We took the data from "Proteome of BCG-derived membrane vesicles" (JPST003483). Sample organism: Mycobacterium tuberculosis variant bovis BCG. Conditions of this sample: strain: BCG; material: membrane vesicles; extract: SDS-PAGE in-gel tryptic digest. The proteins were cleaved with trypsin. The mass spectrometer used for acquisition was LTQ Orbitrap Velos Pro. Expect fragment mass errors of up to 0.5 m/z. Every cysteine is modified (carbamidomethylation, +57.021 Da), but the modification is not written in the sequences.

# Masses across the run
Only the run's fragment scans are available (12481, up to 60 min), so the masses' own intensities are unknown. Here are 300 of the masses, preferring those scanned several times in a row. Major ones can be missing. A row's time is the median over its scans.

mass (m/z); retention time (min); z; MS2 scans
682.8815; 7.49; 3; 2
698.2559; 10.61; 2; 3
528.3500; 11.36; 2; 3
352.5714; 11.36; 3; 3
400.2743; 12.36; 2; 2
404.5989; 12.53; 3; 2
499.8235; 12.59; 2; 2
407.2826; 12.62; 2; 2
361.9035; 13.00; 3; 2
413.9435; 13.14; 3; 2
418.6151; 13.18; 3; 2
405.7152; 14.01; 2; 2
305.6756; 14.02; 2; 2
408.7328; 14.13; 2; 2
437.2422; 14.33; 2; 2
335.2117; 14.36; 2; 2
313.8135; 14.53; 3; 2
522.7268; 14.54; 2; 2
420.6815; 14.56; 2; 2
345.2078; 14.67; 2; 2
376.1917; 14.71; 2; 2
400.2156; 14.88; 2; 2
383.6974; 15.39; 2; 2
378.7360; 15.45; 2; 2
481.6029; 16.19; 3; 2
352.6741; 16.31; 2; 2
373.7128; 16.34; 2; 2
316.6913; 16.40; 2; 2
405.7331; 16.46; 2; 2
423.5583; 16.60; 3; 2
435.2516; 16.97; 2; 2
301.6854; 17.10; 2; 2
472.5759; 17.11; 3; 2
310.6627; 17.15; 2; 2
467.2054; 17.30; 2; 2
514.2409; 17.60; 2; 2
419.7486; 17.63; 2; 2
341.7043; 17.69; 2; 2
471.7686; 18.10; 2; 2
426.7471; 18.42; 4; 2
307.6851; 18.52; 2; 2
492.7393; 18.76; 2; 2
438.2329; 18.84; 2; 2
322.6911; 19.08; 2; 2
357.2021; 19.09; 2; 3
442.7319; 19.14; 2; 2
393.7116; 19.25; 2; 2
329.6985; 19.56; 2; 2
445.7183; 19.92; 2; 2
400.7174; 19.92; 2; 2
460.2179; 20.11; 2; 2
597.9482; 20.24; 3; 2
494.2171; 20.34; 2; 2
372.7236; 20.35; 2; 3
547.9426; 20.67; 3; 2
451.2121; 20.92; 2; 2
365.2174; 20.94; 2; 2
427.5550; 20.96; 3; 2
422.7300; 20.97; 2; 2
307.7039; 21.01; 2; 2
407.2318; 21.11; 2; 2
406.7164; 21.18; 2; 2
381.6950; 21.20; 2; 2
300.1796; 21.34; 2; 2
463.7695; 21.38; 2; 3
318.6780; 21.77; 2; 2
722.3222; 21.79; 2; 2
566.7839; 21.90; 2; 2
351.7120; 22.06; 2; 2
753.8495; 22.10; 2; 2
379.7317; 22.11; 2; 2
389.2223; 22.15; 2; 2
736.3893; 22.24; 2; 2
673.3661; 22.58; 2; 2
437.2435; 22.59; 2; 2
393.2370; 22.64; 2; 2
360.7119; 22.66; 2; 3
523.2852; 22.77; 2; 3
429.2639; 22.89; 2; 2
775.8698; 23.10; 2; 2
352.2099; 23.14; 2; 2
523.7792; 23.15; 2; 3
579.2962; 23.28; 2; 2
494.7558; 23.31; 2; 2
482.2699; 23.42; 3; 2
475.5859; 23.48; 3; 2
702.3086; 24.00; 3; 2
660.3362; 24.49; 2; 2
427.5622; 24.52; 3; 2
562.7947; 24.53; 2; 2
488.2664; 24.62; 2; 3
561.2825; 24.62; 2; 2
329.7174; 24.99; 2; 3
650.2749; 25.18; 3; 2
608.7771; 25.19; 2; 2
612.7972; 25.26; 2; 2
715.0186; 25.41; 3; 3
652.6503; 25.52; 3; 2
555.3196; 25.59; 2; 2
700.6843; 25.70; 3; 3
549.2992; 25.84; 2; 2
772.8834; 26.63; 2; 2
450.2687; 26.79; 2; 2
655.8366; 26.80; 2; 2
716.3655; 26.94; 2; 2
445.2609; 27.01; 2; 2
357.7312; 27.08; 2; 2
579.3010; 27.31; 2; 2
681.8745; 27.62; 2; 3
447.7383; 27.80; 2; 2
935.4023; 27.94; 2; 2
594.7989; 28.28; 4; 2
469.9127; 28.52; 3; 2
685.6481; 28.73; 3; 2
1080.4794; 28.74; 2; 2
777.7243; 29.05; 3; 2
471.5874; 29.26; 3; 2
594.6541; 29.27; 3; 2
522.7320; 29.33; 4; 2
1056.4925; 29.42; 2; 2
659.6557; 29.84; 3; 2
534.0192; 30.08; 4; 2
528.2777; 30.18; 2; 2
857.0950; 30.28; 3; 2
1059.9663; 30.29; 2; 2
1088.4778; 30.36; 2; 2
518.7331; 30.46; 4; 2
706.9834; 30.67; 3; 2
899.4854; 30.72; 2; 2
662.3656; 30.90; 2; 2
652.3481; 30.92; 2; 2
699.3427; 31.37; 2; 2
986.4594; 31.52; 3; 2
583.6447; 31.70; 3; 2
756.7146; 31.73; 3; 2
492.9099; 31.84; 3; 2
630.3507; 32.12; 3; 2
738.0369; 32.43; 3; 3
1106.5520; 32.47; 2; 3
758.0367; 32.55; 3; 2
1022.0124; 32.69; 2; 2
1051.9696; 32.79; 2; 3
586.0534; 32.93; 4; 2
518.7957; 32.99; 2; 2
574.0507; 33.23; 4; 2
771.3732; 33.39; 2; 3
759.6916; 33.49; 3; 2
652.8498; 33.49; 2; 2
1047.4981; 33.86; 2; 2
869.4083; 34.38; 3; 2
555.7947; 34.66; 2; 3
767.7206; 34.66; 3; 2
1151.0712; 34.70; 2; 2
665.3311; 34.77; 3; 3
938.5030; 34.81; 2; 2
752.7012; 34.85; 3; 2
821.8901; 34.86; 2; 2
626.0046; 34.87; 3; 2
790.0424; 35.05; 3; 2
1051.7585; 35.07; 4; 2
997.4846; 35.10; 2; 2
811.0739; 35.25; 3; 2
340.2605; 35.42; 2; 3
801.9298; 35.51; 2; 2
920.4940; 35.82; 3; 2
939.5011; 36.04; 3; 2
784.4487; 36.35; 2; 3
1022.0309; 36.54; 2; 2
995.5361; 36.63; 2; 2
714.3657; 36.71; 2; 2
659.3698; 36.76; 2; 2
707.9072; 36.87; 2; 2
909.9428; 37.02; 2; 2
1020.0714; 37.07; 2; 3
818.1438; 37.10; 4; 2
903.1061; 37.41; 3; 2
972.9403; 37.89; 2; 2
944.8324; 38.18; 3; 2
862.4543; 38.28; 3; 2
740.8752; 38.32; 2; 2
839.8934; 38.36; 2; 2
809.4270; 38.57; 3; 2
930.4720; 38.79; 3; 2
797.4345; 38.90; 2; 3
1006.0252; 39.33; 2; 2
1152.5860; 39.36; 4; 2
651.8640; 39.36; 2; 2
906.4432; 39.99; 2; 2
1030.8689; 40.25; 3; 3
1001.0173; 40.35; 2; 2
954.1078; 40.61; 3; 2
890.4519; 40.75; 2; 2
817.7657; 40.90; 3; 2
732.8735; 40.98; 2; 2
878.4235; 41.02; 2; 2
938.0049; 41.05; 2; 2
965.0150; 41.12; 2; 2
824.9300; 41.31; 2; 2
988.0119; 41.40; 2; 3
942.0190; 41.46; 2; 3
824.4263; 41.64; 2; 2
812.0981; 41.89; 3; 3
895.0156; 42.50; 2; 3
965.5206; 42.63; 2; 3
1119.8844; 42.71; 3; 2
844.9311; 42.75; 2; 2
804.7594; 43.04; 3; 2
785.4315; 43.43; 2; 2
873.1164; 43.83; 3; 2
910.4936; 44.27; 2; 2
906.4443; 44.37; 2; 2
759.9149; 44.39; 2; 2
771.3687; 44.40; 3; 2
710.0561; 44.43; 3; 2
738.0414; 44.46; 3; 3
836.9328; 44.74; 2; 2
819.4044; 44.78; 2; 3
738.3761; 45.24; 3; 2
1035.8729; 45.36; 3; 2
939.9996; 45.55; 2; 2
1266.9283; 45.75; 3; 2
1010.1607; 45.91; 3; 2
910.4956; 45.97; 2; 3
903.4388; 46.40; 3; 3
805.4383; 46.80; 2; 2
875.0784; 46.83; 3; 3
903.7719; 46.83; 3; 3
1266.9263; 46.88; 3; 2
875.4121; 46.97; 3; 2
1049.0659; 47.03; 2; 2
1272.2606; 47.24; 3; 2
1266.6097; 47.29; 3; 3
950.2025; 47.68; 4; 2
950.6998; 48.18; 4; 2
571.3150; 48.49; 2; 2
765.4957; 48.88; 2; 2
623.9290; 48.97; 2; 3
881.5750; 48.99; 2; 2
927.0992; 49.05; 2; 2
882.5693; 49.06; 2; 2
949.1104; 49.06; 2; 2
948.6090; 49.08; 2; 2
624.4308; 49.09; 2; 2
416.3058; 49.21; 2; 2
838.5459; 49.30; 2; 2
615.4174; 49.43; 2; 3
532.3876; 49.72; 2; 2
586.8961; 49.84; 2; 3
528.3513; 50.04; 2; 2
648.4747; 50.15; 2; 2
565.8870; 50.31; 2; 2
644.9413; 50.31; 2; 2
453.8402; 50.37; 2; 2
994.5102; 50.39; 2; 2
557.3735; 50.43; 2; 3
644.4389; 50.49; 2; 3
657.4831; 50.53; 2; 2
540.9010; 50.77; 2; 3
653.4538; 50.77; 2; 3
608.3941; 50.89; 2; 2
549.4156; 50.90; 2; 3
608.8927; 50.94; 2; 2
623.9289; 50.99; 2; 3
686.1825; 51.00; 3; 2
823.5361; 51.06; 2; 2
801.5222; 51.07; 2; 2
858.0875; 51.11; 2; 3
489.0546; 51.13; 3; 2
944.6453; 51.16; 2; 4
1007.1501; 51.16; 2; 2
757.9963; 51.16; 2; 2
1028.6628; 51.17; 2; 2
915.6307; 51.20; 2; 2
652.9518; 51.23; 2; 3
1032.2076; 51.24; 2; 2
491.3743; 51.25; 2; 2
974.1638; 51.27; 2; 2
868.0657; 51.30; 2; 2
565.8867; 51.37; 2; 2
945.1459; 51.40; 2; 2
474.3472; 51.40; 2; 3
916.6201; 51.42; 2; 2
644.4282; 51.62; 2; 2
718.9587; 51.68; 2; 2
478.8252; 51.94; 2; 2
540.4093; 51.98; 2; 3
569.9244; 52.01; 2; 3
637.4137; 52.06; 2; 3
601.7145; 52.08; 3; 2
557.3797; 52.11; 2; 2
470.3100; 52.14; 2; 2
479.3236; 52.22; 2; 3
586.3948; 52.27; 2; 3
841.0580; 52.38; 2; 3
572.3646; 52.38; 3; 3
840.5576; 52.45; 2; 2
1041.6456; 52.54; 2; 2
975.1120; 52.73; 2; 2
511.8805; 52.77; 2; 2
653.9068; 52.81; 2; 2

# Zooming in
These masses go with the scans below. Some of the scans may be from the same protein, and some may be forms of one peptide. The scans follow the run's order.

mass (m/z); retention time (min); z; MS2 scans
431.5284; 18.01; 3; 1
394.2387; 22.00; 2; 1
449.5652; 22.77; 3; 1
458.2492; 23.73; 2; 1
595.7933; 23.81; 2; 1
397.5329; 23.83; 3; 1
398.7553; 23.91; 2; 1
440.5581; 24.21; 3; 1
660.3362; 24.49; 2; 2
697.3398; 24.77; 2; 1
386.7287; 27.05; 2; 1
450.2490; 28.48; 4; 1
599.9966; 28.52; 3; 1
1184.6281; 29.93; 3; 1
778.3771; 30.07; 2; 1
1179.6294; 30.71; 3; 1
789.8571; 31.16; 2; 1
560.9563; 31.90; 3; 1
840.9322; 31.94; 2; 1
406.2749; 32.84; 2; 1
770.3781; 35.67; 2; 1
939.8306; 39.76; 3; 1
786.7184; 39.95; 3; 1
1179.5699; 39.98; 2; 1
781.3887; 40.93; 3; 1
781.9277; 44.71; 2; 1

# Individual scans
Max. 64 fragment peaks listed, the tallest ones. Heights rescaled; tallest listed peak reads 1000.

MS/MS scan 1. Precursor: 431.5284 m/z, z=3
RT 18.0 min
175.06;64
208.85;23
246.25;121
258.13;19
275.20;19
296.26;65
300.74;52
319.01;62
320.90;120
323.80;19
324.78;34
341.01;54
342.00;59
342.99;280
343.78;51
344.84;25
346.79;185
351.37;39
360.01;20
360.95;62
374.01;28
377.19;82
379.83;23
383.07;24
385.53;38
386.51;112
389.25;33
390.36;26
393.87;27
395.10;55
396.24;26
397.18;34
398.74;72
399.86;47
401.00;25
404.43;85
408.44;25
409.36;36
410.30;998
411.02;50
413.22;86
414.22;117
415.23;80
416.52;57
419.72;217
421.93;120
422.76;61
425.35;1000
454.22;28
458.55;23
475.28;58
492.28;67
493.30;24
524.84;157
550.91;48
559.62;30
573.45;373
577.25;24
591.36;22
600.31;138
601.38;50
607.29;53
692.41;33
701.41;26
Proposed peptide: M[+15.9949]PVRGEDDMAR (0.95)
From: Sensor histidine kinase MtrB (mtrB, P9WGK8)
Peak annotations: 175.06: y1; 246.25: y2; 377.19: y3; 425.35: p-H2O+++; 492.28: y4; 493.30: y4 isotope; 573.45: y10++; 607.29: y5

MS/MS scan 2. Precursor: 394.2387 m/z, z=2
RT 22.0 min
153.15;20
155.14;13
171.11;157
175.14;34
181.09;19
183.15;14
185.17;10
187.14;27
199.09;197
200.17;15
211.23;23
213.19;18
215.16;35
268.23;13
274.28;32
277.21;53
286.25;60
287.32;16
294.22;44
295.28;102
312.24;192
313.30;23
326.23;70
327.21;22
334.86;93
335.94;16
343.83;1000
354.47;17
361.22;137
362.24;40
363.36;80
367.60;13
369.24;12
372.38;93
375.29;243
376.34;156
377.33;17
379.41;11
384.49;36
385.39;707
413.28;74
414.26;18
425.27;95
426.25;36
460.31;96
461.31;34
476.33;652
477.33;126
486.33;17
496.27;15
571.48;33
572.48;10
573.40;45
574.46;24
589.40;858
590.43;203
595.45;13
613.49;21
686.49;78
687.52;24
Proposed peptide: TPLTTVR (0.99)
From: Sensor histidine kinase MtrB (mtrB, P9WGK8)
Peak annotations: 171.11: a2; 175.14: y1; 199.09: b2; 274.28: y2; 294.22: b3-H2O; 295.28: y5++; 312.24: b3; 334.86: y6-H2O++; 343.83: y6++; 375.29: y3; 385.39: p-H2O++; 413.28: b4; 414.26: b4 isotope; 476.33: y4; 477.33: y4 isotope; 571.48: y5-H2O; 589.40: y5; 590.43: y5 isotope; 613.49: b6; 686.49: y6; 687.52: y6 isotope

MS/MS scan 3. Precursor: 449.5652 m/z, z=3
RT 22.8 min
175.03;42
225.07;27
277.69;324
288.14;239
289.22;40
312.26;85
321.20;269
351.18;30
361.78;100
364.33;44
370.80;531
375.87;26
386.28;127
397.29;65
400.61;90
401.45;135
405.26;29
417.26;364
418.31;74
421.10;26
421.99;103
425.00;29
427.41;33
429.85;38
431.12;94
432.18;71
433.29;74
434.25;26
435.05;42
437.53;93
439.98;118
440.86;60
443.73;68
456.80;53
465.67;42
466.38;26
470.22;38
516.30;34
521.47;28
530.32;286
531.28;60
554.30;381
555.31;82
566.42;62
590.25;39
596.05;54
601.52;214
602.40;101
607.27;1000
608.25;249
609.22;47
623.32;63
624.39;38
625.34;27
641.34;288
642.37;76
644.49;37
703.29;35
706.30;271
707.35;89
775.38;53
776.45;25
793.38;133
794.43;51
Proposed peptide: RFTSDVSHELR (0.99)
From: Sensor histidine kinase MtrB (mtrB, P9WGK8)
Peak annotations: 175.03: y1; 277.69: y4++; 288.14: y2; 312.26: y5-H2O++; 321.20: y5++; 361.78: y6-H2O++; 370.80: y6++; 397.29: b7++; 405.26: b3; 417.26: y3; 418.31: y3 isotope; 530.32: b9++; 554.30: y4; 555.31: y4 isotope; 607.27: b5; 608.25: b5 isotope; 641.34: y5; 642.37: y5 isotope; 706.30: b6; 707.35: b6 isotope; 775.38: b7-H2O; 776.45: b7-H2O isotope; 793.38: b7; 794.43: b7 isotope

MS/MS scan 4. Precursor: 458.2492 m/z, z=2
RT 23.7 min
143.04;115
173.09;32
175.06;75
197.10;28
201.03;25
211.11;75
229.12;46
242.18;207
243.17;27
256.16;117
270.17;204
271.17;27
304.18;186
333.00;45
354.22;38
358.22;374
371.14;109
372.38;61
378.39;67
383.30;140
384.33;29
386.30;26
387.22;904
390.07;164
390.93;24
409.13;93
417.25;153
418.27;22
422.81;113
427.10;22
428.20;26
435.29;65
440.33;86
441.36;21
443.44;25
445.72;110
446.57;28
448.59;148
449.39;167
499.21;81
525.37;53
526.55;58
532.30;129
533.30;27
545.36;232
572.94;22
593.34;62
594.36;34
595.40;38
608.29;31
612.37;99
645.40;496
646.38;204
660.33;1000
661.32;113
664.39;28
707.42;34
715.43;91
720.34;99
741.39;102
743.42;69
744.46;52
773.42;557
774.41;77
Proposed peptide: AAIDQIER (0.99)
From: Sensor histidine kinase MtrB (mtrB, P9WGK8)
Peak annotations: 143.04: b2; 175.06: y1; 256.16: b3; 304.18: y2; 371.14: b4; 387.22: y6++; 417.25: y3; 418.27: y3 isotope; 422.81: y7++; 449.39: p-H2O++; 499.21: b5; 545.36: y4; 595.40: b6-NH3; 612.37: b6; 660.33: y5; 661.32: y5 isotope; 741.39: b7; 773.42: y6; 774.41: y6 isotope

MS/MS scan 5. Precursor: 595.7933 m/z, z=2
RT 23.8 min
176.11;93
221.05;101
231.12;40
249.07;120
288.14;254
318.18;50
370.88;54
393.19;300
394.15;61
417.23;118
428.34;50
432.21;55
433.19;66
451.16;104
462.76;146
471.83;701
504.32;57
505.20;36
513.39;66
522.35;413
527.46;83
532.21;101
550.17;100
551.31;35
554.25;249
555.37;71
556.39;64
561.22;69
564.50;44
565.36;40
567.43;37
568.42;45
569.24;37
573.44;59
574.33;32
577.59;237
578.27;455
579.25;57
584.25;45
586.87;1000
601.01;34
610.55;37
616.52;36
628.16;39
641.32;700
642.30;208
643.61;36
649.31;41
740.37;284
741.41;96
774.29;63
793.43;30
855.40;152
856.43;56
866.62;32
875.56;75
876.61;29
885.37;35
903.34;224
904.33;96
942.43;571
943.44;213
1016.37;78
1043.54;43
Against scan 3, this peptide measures about 156.10 Da lighter. Shared peaks include scan 3's y2, y3, y4 and y5. Shifted by that mass: that scan's b3 to 249.07 (b2 here), b5 to 451.16 (b4 here), b6 to 550.17 (b5 here).
Proposed peptide: FTSDVSHELR (0.99)
From: Sensor histidine kinase MtrB (mtrB, P9WGK8)
Peak annotations: 221.05: a2; 231.12: b2-H2O; 249.07: b2; 288.14: y2; 318.18: b3-H2O; 417.23: y3; 428.34: y7++; 433.19: b4-H2O; 451.16: b4; 462.76: y8-H2O++; 471.83: y8++; 522.35: y9++; 532.21: b5-H2O; 550.17: b5; 551.31: b5 isotope; 554.25: y4; 555.37: y4 isotope; 586.87: p-H2O++; 641.32: y5; 642.30: y5 isotope; 740.37: y6; 741.41: y6 isotope; 774.29: b7; 855.40: y7; 856.43: y7 isotope; 885.37: b8-H2O; 903.34: b8; 904.33: b8 isotope; 942.43: y8; 943.44: y8 isotope; 1016.37: b9; 1043.54: y9

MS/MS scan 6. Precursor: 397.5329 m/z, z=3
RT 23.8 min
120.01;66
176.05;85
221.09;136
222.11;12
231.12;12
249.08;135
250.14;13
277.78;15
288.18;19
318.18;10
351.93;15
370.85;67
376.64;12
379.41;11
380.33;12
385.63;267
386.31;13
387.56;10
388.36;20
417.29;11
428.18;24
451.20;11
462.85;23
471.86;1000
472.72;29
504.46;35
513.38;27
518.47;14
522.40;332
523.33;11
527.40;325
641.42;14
Same neutral mass as scan 5, at another charge and at about the same time. The peaks in common include scan 5's b2, y7++, y8++ and y9++.
Proposed peptide: FTSDVSHELR (0.99)
From: Sensor histidine kinase MtrB (mtrB, P9WGK8)
Peak annotations: 221.09: a2; 249.08: b2; 370.85: y6++; 428.18: y7++; 462.85: y8-H2O++; 471.86: y8++; 513.38: y9-H2O++; 522.40: y9++

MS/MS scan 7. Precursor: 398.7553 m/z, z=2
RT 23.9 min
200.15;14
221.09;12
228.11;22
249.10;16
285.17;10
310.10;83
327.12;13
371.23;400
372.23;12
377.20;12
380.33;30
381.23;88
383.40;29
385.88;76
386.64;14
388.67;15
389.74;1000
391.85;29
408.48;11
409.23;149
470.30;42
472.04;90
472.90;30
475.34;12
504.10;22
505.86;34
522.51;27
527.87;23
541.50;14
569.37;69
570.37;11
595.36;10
Proposed peptide: QVVVPVR (0.90)
From: Sensor histidine kinase MtrB (mtrB, P9WGK8)
Peak annotations: 228.11: b2; 310.10: b3-NH3; 371.23: y3; 372.23: y3 isotope; 389.74: p-H2O++; 409.23: b4-NH3; 470.30: y4; 569.37: y5; 570.37: y5 isotope

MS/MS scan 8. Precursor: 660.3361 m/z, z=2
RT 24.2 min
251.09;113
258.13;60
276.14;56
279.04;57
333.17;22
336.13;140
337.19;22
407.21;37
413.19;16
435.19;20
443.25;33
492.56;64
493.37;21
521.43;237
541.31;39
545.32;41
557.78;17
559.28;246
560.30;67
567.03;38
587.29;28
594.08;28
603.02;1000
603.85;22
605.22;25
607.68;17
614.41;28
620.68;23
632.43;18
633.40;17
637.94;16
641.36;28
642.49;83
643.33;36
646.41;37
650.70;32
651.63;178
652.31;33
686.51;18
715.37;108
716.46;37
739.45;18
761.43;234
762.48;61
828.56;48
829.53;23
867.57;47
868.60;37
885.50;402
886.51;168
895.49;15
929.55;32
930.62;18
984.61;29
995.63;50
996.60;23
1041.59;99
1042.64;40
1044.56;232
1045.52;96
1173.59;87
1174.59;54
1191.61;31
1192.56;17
Proposed peptide: DYGVGLRPGEEK (0.99)
From: Sensor histidine kinase MtrB (mtrB, P9WGK8)
Peak annotations: 251.09: a2; 258.13: y2-H2O; 276.14: y2; 279.04: b2; 336.13: b3; 407.21: a4; 435.19: b4; 443.25: y8++; 521.43: y10++; 541.31: y5-H2O; 559.28: y5; 560.30: y5 isotope; 587.29: b6-H2O; 603.02: y11++; 605.22: b6; 651.63: p-H2O++; 715.37: y6; 716.46: y6 isotope; 761.43: b7; 762.48: b7 isotope; 828.56: y7; 829.53: y7 isotope; 867.57: y8-H2O; 885.50: y8; 886.51: y8 isotope; 984.61: y9; 1041.59: y10; 1042.64: y10 isotope; 1044.56: b10; 1045.52: b10 isotope; 1173.59: b11; 1174.59: b11 isotope

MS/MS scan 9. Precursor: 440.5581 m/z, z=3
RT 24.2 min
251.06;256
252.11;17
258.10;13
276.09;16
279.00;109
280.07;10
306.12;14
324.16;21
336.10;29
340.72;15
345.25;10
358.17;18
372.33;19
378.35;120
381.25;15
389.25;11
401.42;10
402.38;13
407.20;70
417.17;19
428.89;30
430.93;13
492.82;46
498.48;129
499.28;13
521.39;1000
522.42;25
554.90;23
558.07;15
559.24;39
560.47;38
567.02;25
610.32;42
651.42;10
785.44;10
Same neutral mass as scan 8, at another charge and at about the same time. The peaks in common include scan 8's b2, b3, y5 and y10++.
Proposed peptide: DYGVGLRPGEEK (0.90)
From: Sensor histidine kinase MtrB (mtrB, P9WGK8)
Peak annotations: 251.06: a2; 279.00: b2; 336.10: b3; 407.20: a4; 492.82: y9++; 521.39: y10++; 559.24: y5

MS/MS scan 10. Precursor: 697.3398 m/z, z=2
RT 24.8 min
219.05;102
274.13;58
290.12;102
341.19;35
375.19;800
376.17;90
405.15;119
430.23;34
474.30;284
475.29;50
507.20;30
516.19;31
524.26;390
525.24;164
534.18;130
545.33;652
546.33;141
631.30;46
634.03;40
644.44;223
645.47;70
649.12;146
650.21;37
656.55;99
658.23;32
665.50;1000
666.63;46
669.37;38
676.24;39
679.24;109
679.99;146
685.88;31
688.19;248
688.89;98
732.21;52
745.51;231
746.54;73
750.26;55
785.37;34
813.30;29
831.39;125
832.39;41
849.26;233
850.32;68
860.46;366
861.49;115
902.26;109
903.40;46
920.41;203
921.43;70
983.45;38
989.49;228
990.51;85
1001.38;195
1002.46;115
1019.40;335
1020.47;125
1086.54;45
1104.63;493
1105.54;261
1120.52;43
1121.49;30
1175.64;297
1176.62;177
Proposed peptide: M[+15.9949]AADEDTVAVTVR (0.99)
From: Sensor histidine kinase MtrB (mtrB, P9WGK8)
Peak annotations: 219.05: b2; 274.13: y2; 290.12: b3; 375.19: y3; 376.17: y3 isotope; 405.15: b4; 474.30: y4; 475.29: y4 isotope; 516.19: b5-H2O; 534.18: b5; 545.33: y5; 546.33: y5 isotope; 631.30: b6-H2O; 644.44: y6; 645.47: y6 isotope; 649.12: b6; 650.21: b6 isotope; 688.19: p-H2O++; 732.21: b7-H2O; 745.51: y7; 746.54: y7 isotope; 750.26: b7; 831.39: b8-H2O; 832.39: b8-H2O isotope; 849.26: b8; 850.32: b8 isotope; 860.46: y8; 861.49: y8 isotope; 902.26: b9-H2O; 903.40: b9-H2O isotope; 920.41: b9; 921.43: b9 isotope; 989.49: y9; 990.51: y9 isotope; 1001.38: b10-H2O; 1002.46: b10-H2O isotope; 1019.40: b10; 1020.47: b10 isotope; 1086.54: y10-H2O; 1104.63: y10; 1105.54: y10 isotope; 1120.52: b11; 1121.49: b11 isotope; 1175.64: y11; 1176.62: y11 isotope

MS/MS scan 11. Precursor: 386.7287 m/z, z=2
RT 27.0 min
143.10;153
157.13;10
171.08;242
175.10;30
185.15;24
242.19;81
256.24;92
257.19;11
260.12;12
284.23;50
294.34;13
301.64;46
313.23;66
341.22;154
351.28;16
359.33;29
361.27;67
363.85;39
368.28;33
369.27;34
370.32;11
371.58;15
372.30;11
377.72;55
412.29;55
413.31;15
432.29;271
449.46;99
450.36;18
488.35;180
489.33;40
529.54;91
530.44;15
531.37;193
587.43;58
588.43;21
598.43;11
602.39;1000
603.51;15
Proposed peptide: AVAVAWR (0.99)
From: Sensor histidine kinase MtrB (mtrB, P9WGK8)
Peak annotations: 143.10: a2; 171.08: b2; 175.10: y1; 242.19: b3; 301.64: y5++; 313.23: a4; 341.22: b4; 361.27: y2; 377.72: p-H2O++; 412.29: b5; 413.31: b5 isotope; 432.29: y3; 531.37: y4; 602.39: y5; 603.51: y5 isotope

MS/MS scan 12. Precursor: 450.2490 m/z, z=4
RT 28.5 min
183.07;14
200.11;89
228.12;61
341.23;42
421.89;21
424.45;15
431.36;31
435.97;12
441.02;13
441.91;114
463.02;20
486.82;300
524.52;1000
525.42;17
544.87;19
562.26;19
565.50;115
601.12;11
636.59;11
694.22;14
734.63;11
Proposed peptide: NLIANAIDHAEHKPVR (0.99)
From: Sensor histidine kinase MtrB (mtrB, P9WGK8)
Peak annotations: 200.11: a2; 228.12: b2; 341.23: b3; 463.02: y12+++; 486.82: y13+++; 524.52: y14+++

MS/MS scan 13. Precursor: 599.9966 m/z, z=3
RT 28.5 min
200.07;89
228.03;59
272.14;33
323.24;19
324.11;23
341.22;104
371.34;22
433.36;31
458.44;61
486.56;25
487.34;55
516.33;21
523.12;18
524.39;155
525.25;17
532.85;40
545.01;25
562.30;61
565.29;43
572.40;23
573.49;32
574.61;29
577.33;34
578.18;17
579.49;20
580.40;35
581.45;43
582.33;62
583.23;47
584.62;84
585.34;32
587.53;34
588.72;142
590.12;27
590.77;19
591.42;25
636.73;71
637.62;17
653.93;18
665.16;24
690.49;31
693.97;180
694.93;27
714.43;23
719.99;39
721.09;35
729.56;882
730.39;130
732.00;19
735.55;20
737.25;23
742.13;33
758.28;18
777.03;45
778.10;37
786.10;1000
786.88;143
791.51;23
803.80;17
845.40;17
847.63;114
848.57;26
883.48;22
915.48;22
Same neutral mass as scan 12, in a different charge state and at about the same time. Recurring here: scan 12's b2, b3 and y14+++.
Proposed peptide: NLIANAIDHAEHKPVR (0.90)
From: Sensor histidine kinase MtrB (mtrB, P9WGK8)
Peak annotations: 200.07: a2; 228.03: b2; 341.22: b3; 371.34: y3; 487.34: y8++; 524.39: y14+++; 545.01: y9++; 693.97: y12++; 714.43: b13++; 729.56: y13++; 786.10: y14++

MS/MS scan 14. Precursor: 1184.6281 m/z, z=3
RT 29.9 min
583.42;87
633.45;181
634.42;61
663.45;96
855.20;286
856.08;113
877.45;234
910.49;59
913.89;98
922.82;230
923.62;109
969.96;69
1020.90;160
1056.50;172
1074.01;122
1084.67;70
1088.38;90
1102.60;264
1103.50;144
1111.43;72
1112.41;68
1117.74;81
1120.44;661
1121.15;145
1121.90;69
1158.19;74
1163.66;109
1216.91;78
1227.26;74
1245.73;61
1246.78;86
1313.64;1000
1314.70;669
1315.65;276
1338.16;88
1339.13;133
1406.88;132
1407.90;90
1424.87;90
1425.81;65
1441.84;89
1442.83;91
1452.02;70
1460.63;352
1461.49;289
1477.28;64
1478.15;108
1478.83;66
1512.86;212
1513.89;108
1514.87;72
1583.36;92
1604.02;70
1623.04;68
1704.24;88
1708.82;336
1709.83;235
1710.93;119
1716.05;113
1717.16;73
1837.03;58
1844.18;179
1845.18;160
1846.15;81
Proposed peptide: VTTSPLPM[+15.9949]KPIPQPVLQPVAQPNPQPM[+15.9949]PPEYK (0.90)
From: Sensor histidine kinase MtrB (mtrB, P9WGK8)
Peak annotations: 633.45: y5; 634.42: y5 isotope; 855.20: y15++; 877.45: y7; 922.82: b17++; 1020.90: b19++; 1056.50: b20++; 1074.01: y19++; 1102.60: y9; 1103.50: y9 isotope; 1111.43: b21-H2O++; 1120.44: b21++; 1163.66: b11-H2O; 1313.64: y11; 1314.70: y11 isotope; 1338.16: b25++; 1406.88: b13; 1407.90: b13 isotope; 1441.84: y12; 1442.83: y12 isotope; 1460.63: b27++; 1477.28: y26++; 1512.86: y13; 1513.89: y13 isotope; 1708.82: y15; 1709.83: y15 isotope; 1716.05: b16; 1717.16: b16 isotope; 1837.03: y16; 1844.18: b17; 1845.18: b17 isotope

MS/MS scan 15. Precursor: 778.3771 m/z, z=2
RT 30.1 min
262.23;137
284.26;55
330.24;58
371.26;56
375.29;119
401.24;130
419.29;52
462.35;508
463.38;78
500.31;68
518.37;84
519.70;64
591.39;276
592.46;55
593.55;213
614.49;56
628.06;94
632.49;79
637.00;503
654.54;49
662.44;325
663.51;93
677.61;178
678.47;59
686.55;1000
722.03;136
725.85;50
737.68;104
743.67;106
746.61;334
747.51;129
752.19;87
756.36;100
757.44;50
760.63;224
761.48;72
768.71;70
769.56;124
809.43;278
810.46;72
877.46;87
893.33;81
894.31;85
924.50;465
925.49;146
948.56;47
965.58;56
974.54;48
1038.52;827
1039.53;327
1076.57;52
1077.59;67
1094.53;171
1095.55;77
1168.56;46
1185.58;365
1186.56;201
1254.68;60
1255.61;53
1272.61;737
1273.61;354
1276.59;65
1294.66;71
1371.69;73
Proposed peptide: LAVSFNDM[+15.9949]AESLSR (0.99)
From: Sensor histidine kinase MtrB (mtrB, P9WGK8)
Peak annotations: 262.23: y2; 284.26: b3; 371.26: b4; 375.29: y3; 462.35: y4; 463.38: y4 isotope; 500.31: b5-H2O; 518.37: b5; 519.70: y9++; 591.39: y5; 592.46: y5 isotope; 593.55: y10++; 614.49: b6-H2O; 628.06: y11-H2O++; 632.49: b6; 637.00: y11++; 662.44: y6; 663.51: y6 isotope; 677.61: y12-H2O++; 686.55: y12++; 722.03: y13++; 769.56: p-H2O++; 809.43: y7; 810.46: y7 isotope; 877.46: b8-NH3; 924.50: y8; 925.49: y8 isotope; 948.56: b9-NH3; 965.58: b9; 1038.52: y9; 1039.53: y9 isotope; 1076.57: b10-H2O; 1077.59: b10-NH3; 1094.53: b10; 1095.55: b10 isotope; 1168.56: y10-NH3; 1185.58: y10; 1186.56: y10 isotope; 1254.68: y11-H2O; 1272.61: y11; 1273.61: y11 isotope; 1276.59: b12-H2O; 1294.66: b12; 1371.69: y12

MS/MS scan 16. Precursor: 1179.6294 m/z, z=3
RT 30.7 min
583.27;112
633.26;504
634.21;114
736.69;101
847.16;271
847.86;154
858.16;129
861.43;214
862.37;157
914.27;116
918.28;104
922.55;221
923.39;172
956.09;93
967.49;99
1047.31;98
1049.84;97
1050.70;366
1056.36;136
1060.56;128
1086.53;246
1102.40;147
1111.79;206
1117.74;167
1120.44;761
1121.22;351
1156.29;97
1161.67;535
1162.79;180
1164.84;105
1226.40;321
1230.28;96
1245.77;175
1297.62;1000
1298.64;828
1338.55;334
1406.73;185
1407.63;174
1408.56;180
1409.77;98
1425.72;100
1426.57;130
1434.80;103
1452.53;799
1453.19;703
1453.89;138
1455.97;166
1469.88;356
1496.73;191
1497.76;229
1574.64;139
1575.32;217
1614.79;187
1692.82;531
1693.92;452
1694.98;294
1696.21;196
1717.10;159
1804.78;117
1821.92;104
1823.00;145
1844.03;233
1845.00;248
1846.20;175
Proposed peptide: VTTSPLPM[+15.9949]KPIPQPVLQPVAQPN[+0.9840]PQPMPPEYK (0.35); or VTTSPLPM[+15.9949]KPIPQPVLQPVAQ[+0.9840]PNPQPMPPEYK (0.15); or VTTSPLPM[+15.9949]KPIPQPVLQ[+0.9840]PVAQPNPQPMPPEYK (0.15); or VTTSPLPM[+15.9949]KPIPQPVLQPVAQPNPQPMPPEYK isolated at M+1 (0.10); or something unlisted (0.25)
From: Sensor histidine kinase MtrB (mtrB, P9WGK8), if the peptide is right
Peak annotations under the best match: 633.26: y5; 634.21: y5 isotope; 861.43: y7; 922.55: b17++; 1047.31: b20-H2O++; 1050.70: y28+++ or b10-H2O; 1056.36: b20++; 1086.53: y9; 1120.44: b21++; 1226.40: b23++; 1298.64: y11; 1338.55: b25++; 1406.73: b13; 1407.63: b13 isotope; 1426.57: y12; 1452.53: b27++; 1469.88: y26++; 1497.76: y13; 1575.32: y28++; 1614.79: b30++; 1821.92: y16; 1823.00: y16 isotope; 1844.03: b17; 1845.00: b17 isotope

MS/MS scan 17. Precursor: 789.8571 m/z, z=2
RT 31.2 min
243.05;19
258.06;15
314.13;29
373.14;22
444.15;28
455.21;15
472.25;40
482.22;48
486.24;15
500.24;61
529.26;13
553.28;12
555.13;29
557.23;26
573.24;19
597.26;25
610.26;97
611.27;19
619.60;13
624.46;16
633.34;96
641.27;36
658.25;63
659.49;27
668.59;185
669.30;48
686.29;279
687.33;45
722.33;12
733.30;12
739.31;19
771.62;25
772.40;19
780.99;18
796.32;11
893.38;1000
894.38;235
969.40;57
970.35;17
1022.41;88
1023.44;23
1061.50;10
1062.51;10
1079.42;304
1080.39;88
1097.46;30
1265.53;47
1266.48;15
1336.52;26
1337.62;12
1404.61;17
Proposed peptide: LEAWGEPGEGACFR (0.99)
From: Sensor histidine kinase MtrB (mtrB, P9WGK8)
Peak annotations: 314.13: b3; 472.25: a4; 500.24: b4; 553.28: y4; 557.23: b5; 610.26: y5; 611.27: y5 isotope; 633.34: y11++; 658.25: a6; 668.59: y12++; 686.29: b6; 687.33: b6 isotope; 739.31: y6; 893.38: y8; 894.38: y8 isotope; 969.40: b9; 970.35: b9 isotope; 1022.41: y9; 1023.44: y9 isotope; 1079.42: y10; 1080.39: y10 isotope; 1097.46: b11; 1265.53: y11; 1266.48: y11 isotope; 1336.52: y12; 1337.62: y12 isotope; 1404.61: b13

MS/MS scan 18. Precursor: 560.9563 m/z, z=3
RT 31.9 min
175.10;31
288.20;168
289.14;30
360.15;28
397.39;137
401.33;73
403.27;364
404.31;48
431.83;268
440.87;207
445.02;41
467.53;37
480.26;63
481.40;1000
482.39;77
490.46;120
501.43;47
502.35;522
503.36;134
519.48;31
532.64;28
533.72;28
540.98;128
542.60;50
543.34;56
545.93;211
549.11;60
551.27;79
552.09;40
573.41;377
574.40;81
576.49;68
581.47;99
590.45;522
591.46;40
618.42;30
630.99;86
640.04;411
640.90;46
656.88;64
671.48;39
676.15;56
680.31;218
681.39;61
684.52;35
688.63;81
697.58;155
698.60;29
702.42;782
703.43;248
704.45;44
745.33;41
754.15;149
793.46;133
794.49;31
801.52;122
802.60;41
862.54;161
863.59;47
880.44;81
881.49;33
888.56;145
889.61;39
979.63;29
Proposed peptide: HDAGVAELSVEAVDLR (0.99)
From: Sensor histidine kinase MtrB (mtrB, P9WGK8)
Peak annotations: 175.10: y1; 288.20: y2; 397.39: b8++; 401.33: y7++; 403.27: y3; 404.31: y3 isotope; 431.83: b9-H2O++; 440.87: b9++; 445.02: y8++; 480.26: b5; 481.40: b10-H2O++; 490.46: b10++; 501.43: y9++; 502.35: y4; 503.36: y4 isotope; 545.93: b11-H2O++; 551.27: b6; 573.41: y5; 574.40: y5 isotope; 581.47: b12-H2O++; 590.45: b12++; 630.99: b13-H2O++; 640.04: b13++; 680.31: b7; 681.39: b7 isotope; 688.63: b14-H2O++; 697.58: b14++; 702.42: y6; 703.43: y6 isotope; 754.15: b15++; 793.46: b8; 794.49: b8 isotope; 801.52: y7; 802.60: y7 isotope; 862.54: b9-H2O; 863.59: b9-H2O isotope; 880.44: b9; 881.49: b9 isotope; 888.56: y8; 889.61: y8 isotope; 979.63: b10

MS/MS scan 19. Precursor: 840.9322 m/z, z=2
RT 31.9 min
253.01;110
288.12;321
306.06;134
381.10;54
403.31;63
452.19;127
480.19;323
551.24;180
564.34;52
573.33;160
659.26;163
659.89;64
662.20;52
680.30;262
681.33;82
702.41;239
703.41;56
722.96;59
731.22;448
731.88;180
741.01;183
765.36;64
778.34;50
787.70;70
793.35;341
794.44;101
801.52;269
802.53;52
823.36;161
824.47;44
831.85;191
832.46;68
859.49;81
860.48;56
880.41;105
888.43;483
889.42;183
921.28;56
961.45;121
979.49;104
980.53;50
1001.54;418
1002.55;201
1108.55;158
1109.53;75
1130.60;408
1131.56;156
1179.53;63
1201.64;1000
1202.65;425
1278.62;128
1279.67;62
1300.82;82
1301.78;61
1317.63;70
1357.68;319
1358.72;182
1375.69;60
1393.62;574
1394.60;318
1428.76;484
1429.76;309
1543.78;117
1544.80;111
The same neutral mass as scan 18, at another charge and at about the same time. The peaks in common include scan 18's b9, b10, y2, y3, y5, y6, y7 and y8.
Proposed peptide: HDAGVAELSVEAVDLR (0.99)
From: Sensor histidine kinase MtrB (mtrB, P9WGK8)
Peak annotations: 253.01: b2; 288.12: y2; 306.06: b3-H2O; 381.10: b4; 403.31: y3; 452.19: a5; 480.19: b5; 551.24: b6; 573.33: y5; 662.20: b7-H2O; 680.30: b7; 681.33: b7 isotope; 702.41: y6; 703.41: y6 isotope; 765.36: a8; 793.35: b8; 794.44: b8 isotope; 801.52: y7; 802.53: y7 isotope; 831.85: p-H2O++; 880.41: b9; 888.43: y8; 889.42: y8 isotope; 961.45: b10-H2O; 979.49: b10; 980.53: b10 isotope; 1001.54: y9; 1002.55: y9 isotope; 1108.55: b11; 1109.53: b11 isotope; 1130.60: y10; 1131.56: y10 isotope; 1179.53: b12; 1201.64: y11; 1202.65: y11 isotope; 1278.62: b13; 1279.67: b13 isotope; 1300.82: y12; 1301.78: y12 isotope; 1357.68: y13; 1358.72: y13 isotope; 1375.69: b14-H2O; 1393.62: b14; 1394.60: b14 isotope; 1428.76: y14; 1429.76: y14 isotope; 1543.78: y15; 1544.80: y15 isotope

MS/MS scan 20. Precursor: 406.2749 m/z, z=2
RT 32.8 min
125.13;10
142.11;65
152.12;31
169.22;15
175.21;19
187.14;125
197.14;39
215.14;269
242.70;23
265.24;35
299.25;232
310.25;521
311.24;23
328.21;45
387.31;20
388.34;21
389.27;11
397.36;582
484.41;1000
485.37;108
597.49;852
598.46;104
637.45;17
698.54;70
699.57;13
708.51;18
Proposed peptide: LTLPLVR (0.99)
From: Sensor histidine kinase MtrB (mtrB, P9WGK8) (or a close relative)
Peak annotations: 175.21: y1; 187.14: a2; 197.14: b2-H2O; 215.14: b2; 242.70: y4++; 299.25: y5++; 310.25: b3-H2O; 328.21: b3; 387.31: y3; 397.36: p-H2O++; 484.41: y4; 485.37: y4 isotope; 597.49: y5; 598.46: y5 isotope; 637.45: b6; 698.54: y6; 699.57: y6 isotope

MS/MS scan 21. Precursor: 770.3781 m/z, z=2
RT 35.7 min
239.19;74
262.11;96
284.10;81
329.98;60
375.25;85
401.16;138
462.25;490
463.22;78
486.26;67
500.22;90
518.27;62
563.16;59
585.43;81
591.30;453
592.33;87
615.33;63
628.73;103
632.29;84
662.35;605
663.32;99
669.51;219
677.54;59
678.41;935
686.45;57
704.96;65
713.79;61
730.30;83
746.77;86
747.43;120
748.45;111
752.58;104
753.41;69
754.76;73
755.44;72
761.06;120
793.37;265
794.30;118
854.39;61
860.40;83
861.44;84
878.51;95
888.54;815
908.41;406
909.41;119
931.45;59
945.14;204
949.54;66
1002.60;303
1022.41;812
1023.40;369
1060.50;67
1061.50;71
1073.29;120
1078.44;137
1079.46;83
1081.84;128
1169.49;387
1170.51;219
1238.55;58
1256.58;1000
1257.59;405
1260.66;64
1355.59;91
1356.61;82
Against scan 15, the neutral mass is about 16.00 Da lighter. Recurring here: that scan's b3, b5, b6, y2, y3, y4, y5 and y6. Shifted by that mass: scan 15's b9 to 949.54, b10 to 1078.44, y7 to 793.37, y8 to 908.41, y9 to 1022.41.
Proposed peptide: LAVSFNDMAESLSR (0.99)
From: Sensor histidine kinase MtrB (mtrB, P9WGK8)
Peak annotations: 262.11: y2; 284.10: b3; 375.25: y3; 462.25: y4; 463.22: y4 isotope; 500.22: b5-H2O; 518.27: b5; 585.43: y10++; 591.30: y5; 592.33: y5 isotope; 615.33: b6-NH3; 628.73: y11++; 632.29: b6; 662.35: y6; 663.32: y6 isotope; 669.51: y12-H2O++; 678.41: y12++; 704.96: y13-H2O++; 713.79: y13++; 730.30: b7-NH3; 747.43: b7; 793.37: y7; 794.30: y7 isotope; 860.40: b8-H2O; 861.44: b8-NH3; 878.51: b8; 908.41: y8; 909.41: y8 isotope; 931.45: b9-H2O; 949.54: b9; 1022.41: y9; 1023.40: y9 isotope; 1060.50: b10-H2O; 1061.50: b10-NH3; 1078.44: b10; 1079.46: b10 isotope; 1169.49: y10; 1170.51: y10 isotope; 1238.55: y11-H2O; 1256.58: y11; 1257.59: y11 isotope; 1260.66: b12-H2O; 1355.59: y12; 1356.61: y12 isotope

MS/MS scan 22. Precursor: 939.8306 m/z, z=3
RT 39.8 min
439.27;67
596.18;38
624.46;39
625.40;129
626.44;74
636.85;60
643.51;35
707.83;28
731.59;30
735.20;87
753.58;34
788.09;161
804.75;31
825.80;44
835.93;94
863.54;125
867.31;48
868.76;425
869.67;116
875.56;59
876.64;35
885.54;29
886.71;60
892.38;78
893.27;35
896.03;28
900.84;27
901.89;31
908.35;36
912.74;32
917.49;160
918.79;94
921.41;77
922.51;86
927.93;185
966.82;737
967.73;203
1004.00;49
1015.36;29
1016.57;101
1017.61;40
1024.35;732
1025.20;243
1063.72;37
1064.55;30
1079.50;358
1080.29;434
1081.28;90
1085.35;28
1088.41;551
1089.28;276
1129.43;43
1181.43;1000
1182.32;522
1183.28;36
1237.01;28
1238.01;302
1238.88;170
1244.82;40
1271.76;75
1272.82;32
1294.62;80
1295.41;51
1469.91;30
Proposed peptide: unassigned

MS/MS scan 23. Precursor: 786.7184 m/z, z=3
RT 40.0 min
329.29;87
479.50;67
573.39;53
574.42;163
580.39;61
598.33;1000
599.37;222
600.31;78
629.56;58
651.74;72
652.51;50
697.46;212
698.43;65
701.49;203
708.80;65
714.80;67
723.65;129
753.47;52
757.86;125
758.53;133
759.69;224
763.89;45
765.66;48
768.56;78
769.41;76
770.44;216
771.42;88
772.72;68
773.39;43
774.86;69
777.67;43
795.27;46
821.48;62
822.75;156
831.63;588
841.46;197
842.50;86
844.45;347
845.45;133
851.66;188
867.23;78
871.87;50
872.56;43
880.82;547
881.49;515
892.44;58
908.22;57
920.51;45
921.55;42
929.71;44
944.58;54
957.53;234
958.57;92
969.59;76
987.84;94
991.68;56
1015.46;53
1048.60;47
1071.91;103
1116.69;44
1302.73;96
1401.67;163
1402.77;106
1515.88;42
Proposed peptide: TDPASGAGLAGAFDAVLM[+15.9949]VPGDGPR (0.99)
From: Sensor histidine kinase MtrB (mtrB, P9WGK8)
Peak annotations: 329.29: y3; 479.50: y9++; 580.39: y6-H2O; 598.33: y6; 599.37: y6 isotope; 697.46: y7; 698.43: y7 isotope; 701.49: b16++; 757.86: b17++; 759.69: y15++; 770.44: b9; 771.42: b9 isotope; 831.63: b18++; 841.46: b10; 842.50: b10 isotope; 844.45: y8; 845.45: y8 isotope; 851.66: y17++; 880.82: b19++; 920.51: b20-H2O++; 929.71: b20++; 957.53: y9; 958.57: y9 isotope; 969.59: b12; 987.84: y21++; 1015.46: b22++; 1071.91: y23++; 1116.69: b13; 1302.73: b15; 1401.67: b16; 1402.77: b16 isotope

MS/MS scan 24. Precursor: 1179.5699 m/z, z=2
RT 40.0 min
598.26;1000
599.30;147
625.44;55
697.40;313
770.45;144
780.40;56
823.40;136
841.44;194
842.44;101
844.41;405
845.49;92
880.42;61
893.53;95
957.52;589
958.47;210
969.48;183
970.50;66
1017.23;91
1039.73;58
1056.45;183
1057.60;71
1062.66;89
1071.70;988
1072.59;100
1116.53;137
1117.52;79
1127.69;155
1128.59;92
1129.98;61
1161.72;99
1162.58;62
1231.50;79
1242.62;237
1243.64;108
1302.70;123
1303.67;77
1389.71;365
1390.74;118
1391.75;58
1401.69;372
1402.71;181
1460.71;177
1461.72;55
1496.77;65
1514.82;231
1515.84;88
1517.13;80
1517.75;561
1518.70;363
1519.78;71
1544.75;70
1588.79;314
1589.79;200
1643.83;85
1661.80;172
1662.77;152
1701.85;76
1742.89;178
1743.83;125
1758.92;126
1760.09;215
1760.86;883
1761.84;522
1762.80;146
Same neutral mass as scan 23, at another charge and at about the same time. Shared peaks include scan 23's b13, b15, b16, y6, y7, y8, y9 and y23++.
Proposed peptide: TDPASGAGLAGAFDAVLM[+15.9949]VPGDGPR (0.99)
From: Sensor histidine kinase MtrB (mtrB, P9WGK8)
Peak annotations: 598.26: y6; 599.30: y6 isotope; 697.40: y7; 770.45: b9; 823.40: b10-H2O; 841.44: b10; 842.44: b10 isotope; 844.41: y8; 845.49: y8 isotope; 880.42: b11-H2O; 957.52: y9; 958.47: y9 isotope; 969.48: b12; 970.50: b12 isotope; 1056.45: y10; 1057.60: y10 isotope; 1062.66: y23-H2O++; 1071.70: y23++; 1116.53: b13; 1117.52: b13 isotope; 1127.69: y11; 1128.59: y11 isotope; 1231.50: b14; 1242.62: y12; 1243.64: y12 isotope; 1302.70: b15; 1303.67: b15 isotope; 1389.71: y13; 1390.74: y13 isotope; 1401.69: b16; 1402.71: b16 isotope; 1460.71: y14; 1461.72: y14 isotope; 1496.77: b17-H2O; 1514.82: b17; 1515.84: b17 isotope; 1517.75: y15; 1518.70: y15 isotope; 1588.79: y16; 1589.79: y16 isotope; 1643.83: b18-H2O; 1661.80: b18; 1662.77: b18 isotope; 1701.85: y17; 1742.89: b19-H2O; 1743.83: b19-H2O isotope; 1758.92: y18; 1760.86: b19; 1761.84: b19 isotope

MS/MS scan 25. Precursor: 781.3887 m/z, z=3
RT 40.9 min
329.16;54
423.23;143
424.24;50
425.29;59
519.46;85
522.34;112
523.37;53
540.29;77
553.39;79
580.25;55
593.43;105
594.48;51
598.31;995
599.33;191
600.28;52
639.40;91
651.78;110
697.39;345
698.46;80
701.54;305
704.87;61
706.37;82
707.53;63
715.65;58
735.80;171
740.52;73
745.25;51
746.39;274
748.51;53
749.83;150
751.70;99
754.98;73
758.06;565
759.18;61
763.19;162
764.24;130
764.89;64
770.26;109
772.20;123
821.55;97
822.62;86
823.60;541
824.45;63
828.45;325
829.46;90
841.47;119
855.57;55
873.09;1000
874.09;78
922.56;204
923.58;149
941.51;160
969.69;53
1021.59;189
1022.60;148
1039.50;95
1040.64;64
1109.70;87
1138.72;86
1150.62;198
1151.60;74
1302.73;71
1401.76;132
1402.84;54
Against scan 24, this peptide measures about 15.98 Da lighter. Shared peaks include that scan's b9, b10, b15, b16, y6 and y7. Moved by the same mass: that scan's y8 to 828.45, y9 to 941.51.
Proposed peptide: TDPASGAGLAGAFDAVLMVPGDGPR (0.90)
From: Sensor histidine kinase MtrB (mtrB, P9WGK8)
Peak annotations: 329.16: y3; 580.25: y6-H2O; 598.31: y6; 599.33: y6 isotope; 639.40: b8-H2O; 651.78: b15++; 697.39: y7; 698.46: y7 isotope; 701.54: b16++; 751.70: y15++; 758.06: b17++; 770.26: b9; 823.60: b18++; 828.45: y8; 829.46: y8 isotope; 841.47: b10; 873.09: b19++; 941.51: y9; 1302.73: b15; 1401.76: b16; 1402.84: b16 isotope

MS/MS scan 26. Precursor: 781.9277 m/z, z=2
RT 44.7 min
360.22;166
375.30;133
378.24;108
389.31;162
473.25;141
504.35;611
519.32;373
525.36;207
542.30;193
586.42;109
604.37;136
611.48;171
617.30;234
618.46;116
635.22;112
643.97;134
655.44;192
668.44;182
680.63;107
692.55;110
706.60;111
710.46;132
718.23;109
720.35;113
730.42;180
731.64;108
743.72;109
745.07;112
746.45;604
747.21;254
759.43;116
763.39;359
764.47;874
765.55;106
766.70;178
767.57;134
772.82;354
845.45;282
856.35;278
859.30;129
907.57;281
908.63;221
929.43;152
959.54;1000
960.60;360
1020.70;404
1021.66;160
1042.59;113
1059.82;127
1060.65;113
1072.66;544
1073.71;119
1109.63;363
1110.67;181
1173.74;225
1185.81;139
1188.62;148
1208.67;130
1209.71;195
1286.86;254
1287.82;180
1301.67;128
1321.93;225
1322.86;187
Proposed peptide: FETLLNDLLEISR (0.99)
From: Sensor histidine kinase MtrB (mtrB, P9WGK8)
Peak annotations: 360.22: b3-H2O; 375.30: y3; 378.24: b3; 473.25: b4-H2O; 504.35: y4; 586.42: b5-H2O; 604.37: b5; 617.30: y5; 618.46: y5 isotope; 643.97: y11++; 730.42: y6; 772.82: p-H2O++; 845.45: y7; 929.43: b8-NH3; 959.54: y8; 960.60: y8 isotope; 1042.59: b9-NH3; 1072.66: y9; 1073.71: y9 isotope; 1185.81: y10; 1188.62: b10; 1286.86: y11; 1287.82: y11 isotope; 1301.67: b11

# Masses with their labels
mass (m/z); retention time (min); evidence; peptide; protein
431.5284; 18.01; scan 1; M[+15.9949]PVRGEDDMAR; mtrB
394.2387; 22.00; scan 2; TPLTTVR; mtrB
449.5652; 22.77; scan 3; RFTSDVSHELR; mtrB
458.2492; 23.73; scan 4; AAIDQIER; mtrB
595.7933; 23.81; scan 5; FTSDVSHELR; mtrB
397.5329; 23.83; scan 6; FTSDVSHELR; mtrB
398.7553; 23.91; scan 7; QVVVPVR; mtrB
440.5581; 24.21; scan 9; DYGVGLRPGEEK; mtrB
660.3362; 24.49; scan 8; DYGVGLRPGEEK; mtrB
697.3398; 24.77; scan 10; M[+15.9949]AADEDTVAVTVR; mtrB
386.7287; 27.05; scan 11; AVAVAWR; mtrB
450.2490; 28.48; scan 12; NLIANAIDHAEHKPVR; mtrB
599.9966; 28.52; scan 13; NLIANAIDHAEHKPVR; mtrB
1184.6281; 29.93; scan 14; VTTSPLPM[+15.9949]KPIPQPVLQPVAQPNPQPM[+15.9949]PPEYK; mtrB
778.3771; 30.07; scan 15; LAVSFNDM[+15.9949]AESLSR; mtrB
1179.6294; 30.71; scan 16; VTTSPLPM[+15.9949]KPIPQPVLQPVAQPN[+0.9840]PQPMPPEYK (only a guess); mtrB, if the peptide is right
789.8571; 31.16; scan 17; LEAWGEPGEGACFR; mtrB
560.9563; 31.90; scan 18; HDAGVAELSVEAVDLR; mtrB
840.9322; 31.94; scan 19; HDAGVAELSVEAVDLR; mtrB
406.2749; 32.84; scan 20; LTLPLVR; mtrB (or a close relative)
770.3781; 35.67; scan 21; LAVSFNDMAESLSR; mtrB
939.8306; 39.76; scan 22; unknown; -
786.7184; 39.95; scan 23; TDPASGAGLAGAFDAVLM[+15.9949]VPGDGPR; mtrB
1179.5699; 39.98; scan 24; TDPASGAGLAGAFDAVLM[+15.9949]VPGDGPR; mtrB
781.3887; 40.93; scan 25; TDPASGAGLAGAFDAVLMVPGDGPR; mtrB
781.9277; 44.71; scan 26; FETLLNDLLEISR; mtrB

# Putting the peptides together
- Scans 1, 2, 3, 4, 5, 6, 7, 8, 9, 10, 11, 12, 13, 14, 15, 17, 18, 19, 20, 21, 23, 24, 25 and 26: 17 peptides of Sensor histidine kinase MtrB (mtrB, P9WGK8). These scans cover residues 29-35, 76-83, 115-139, 236-242, 260-284, 298-315, 346-374, 419-434, 437-461, 499-519 and 523-554 of its 567 residues. 1 of the peptides could also come from a close relative. Scan 16 may belong here too.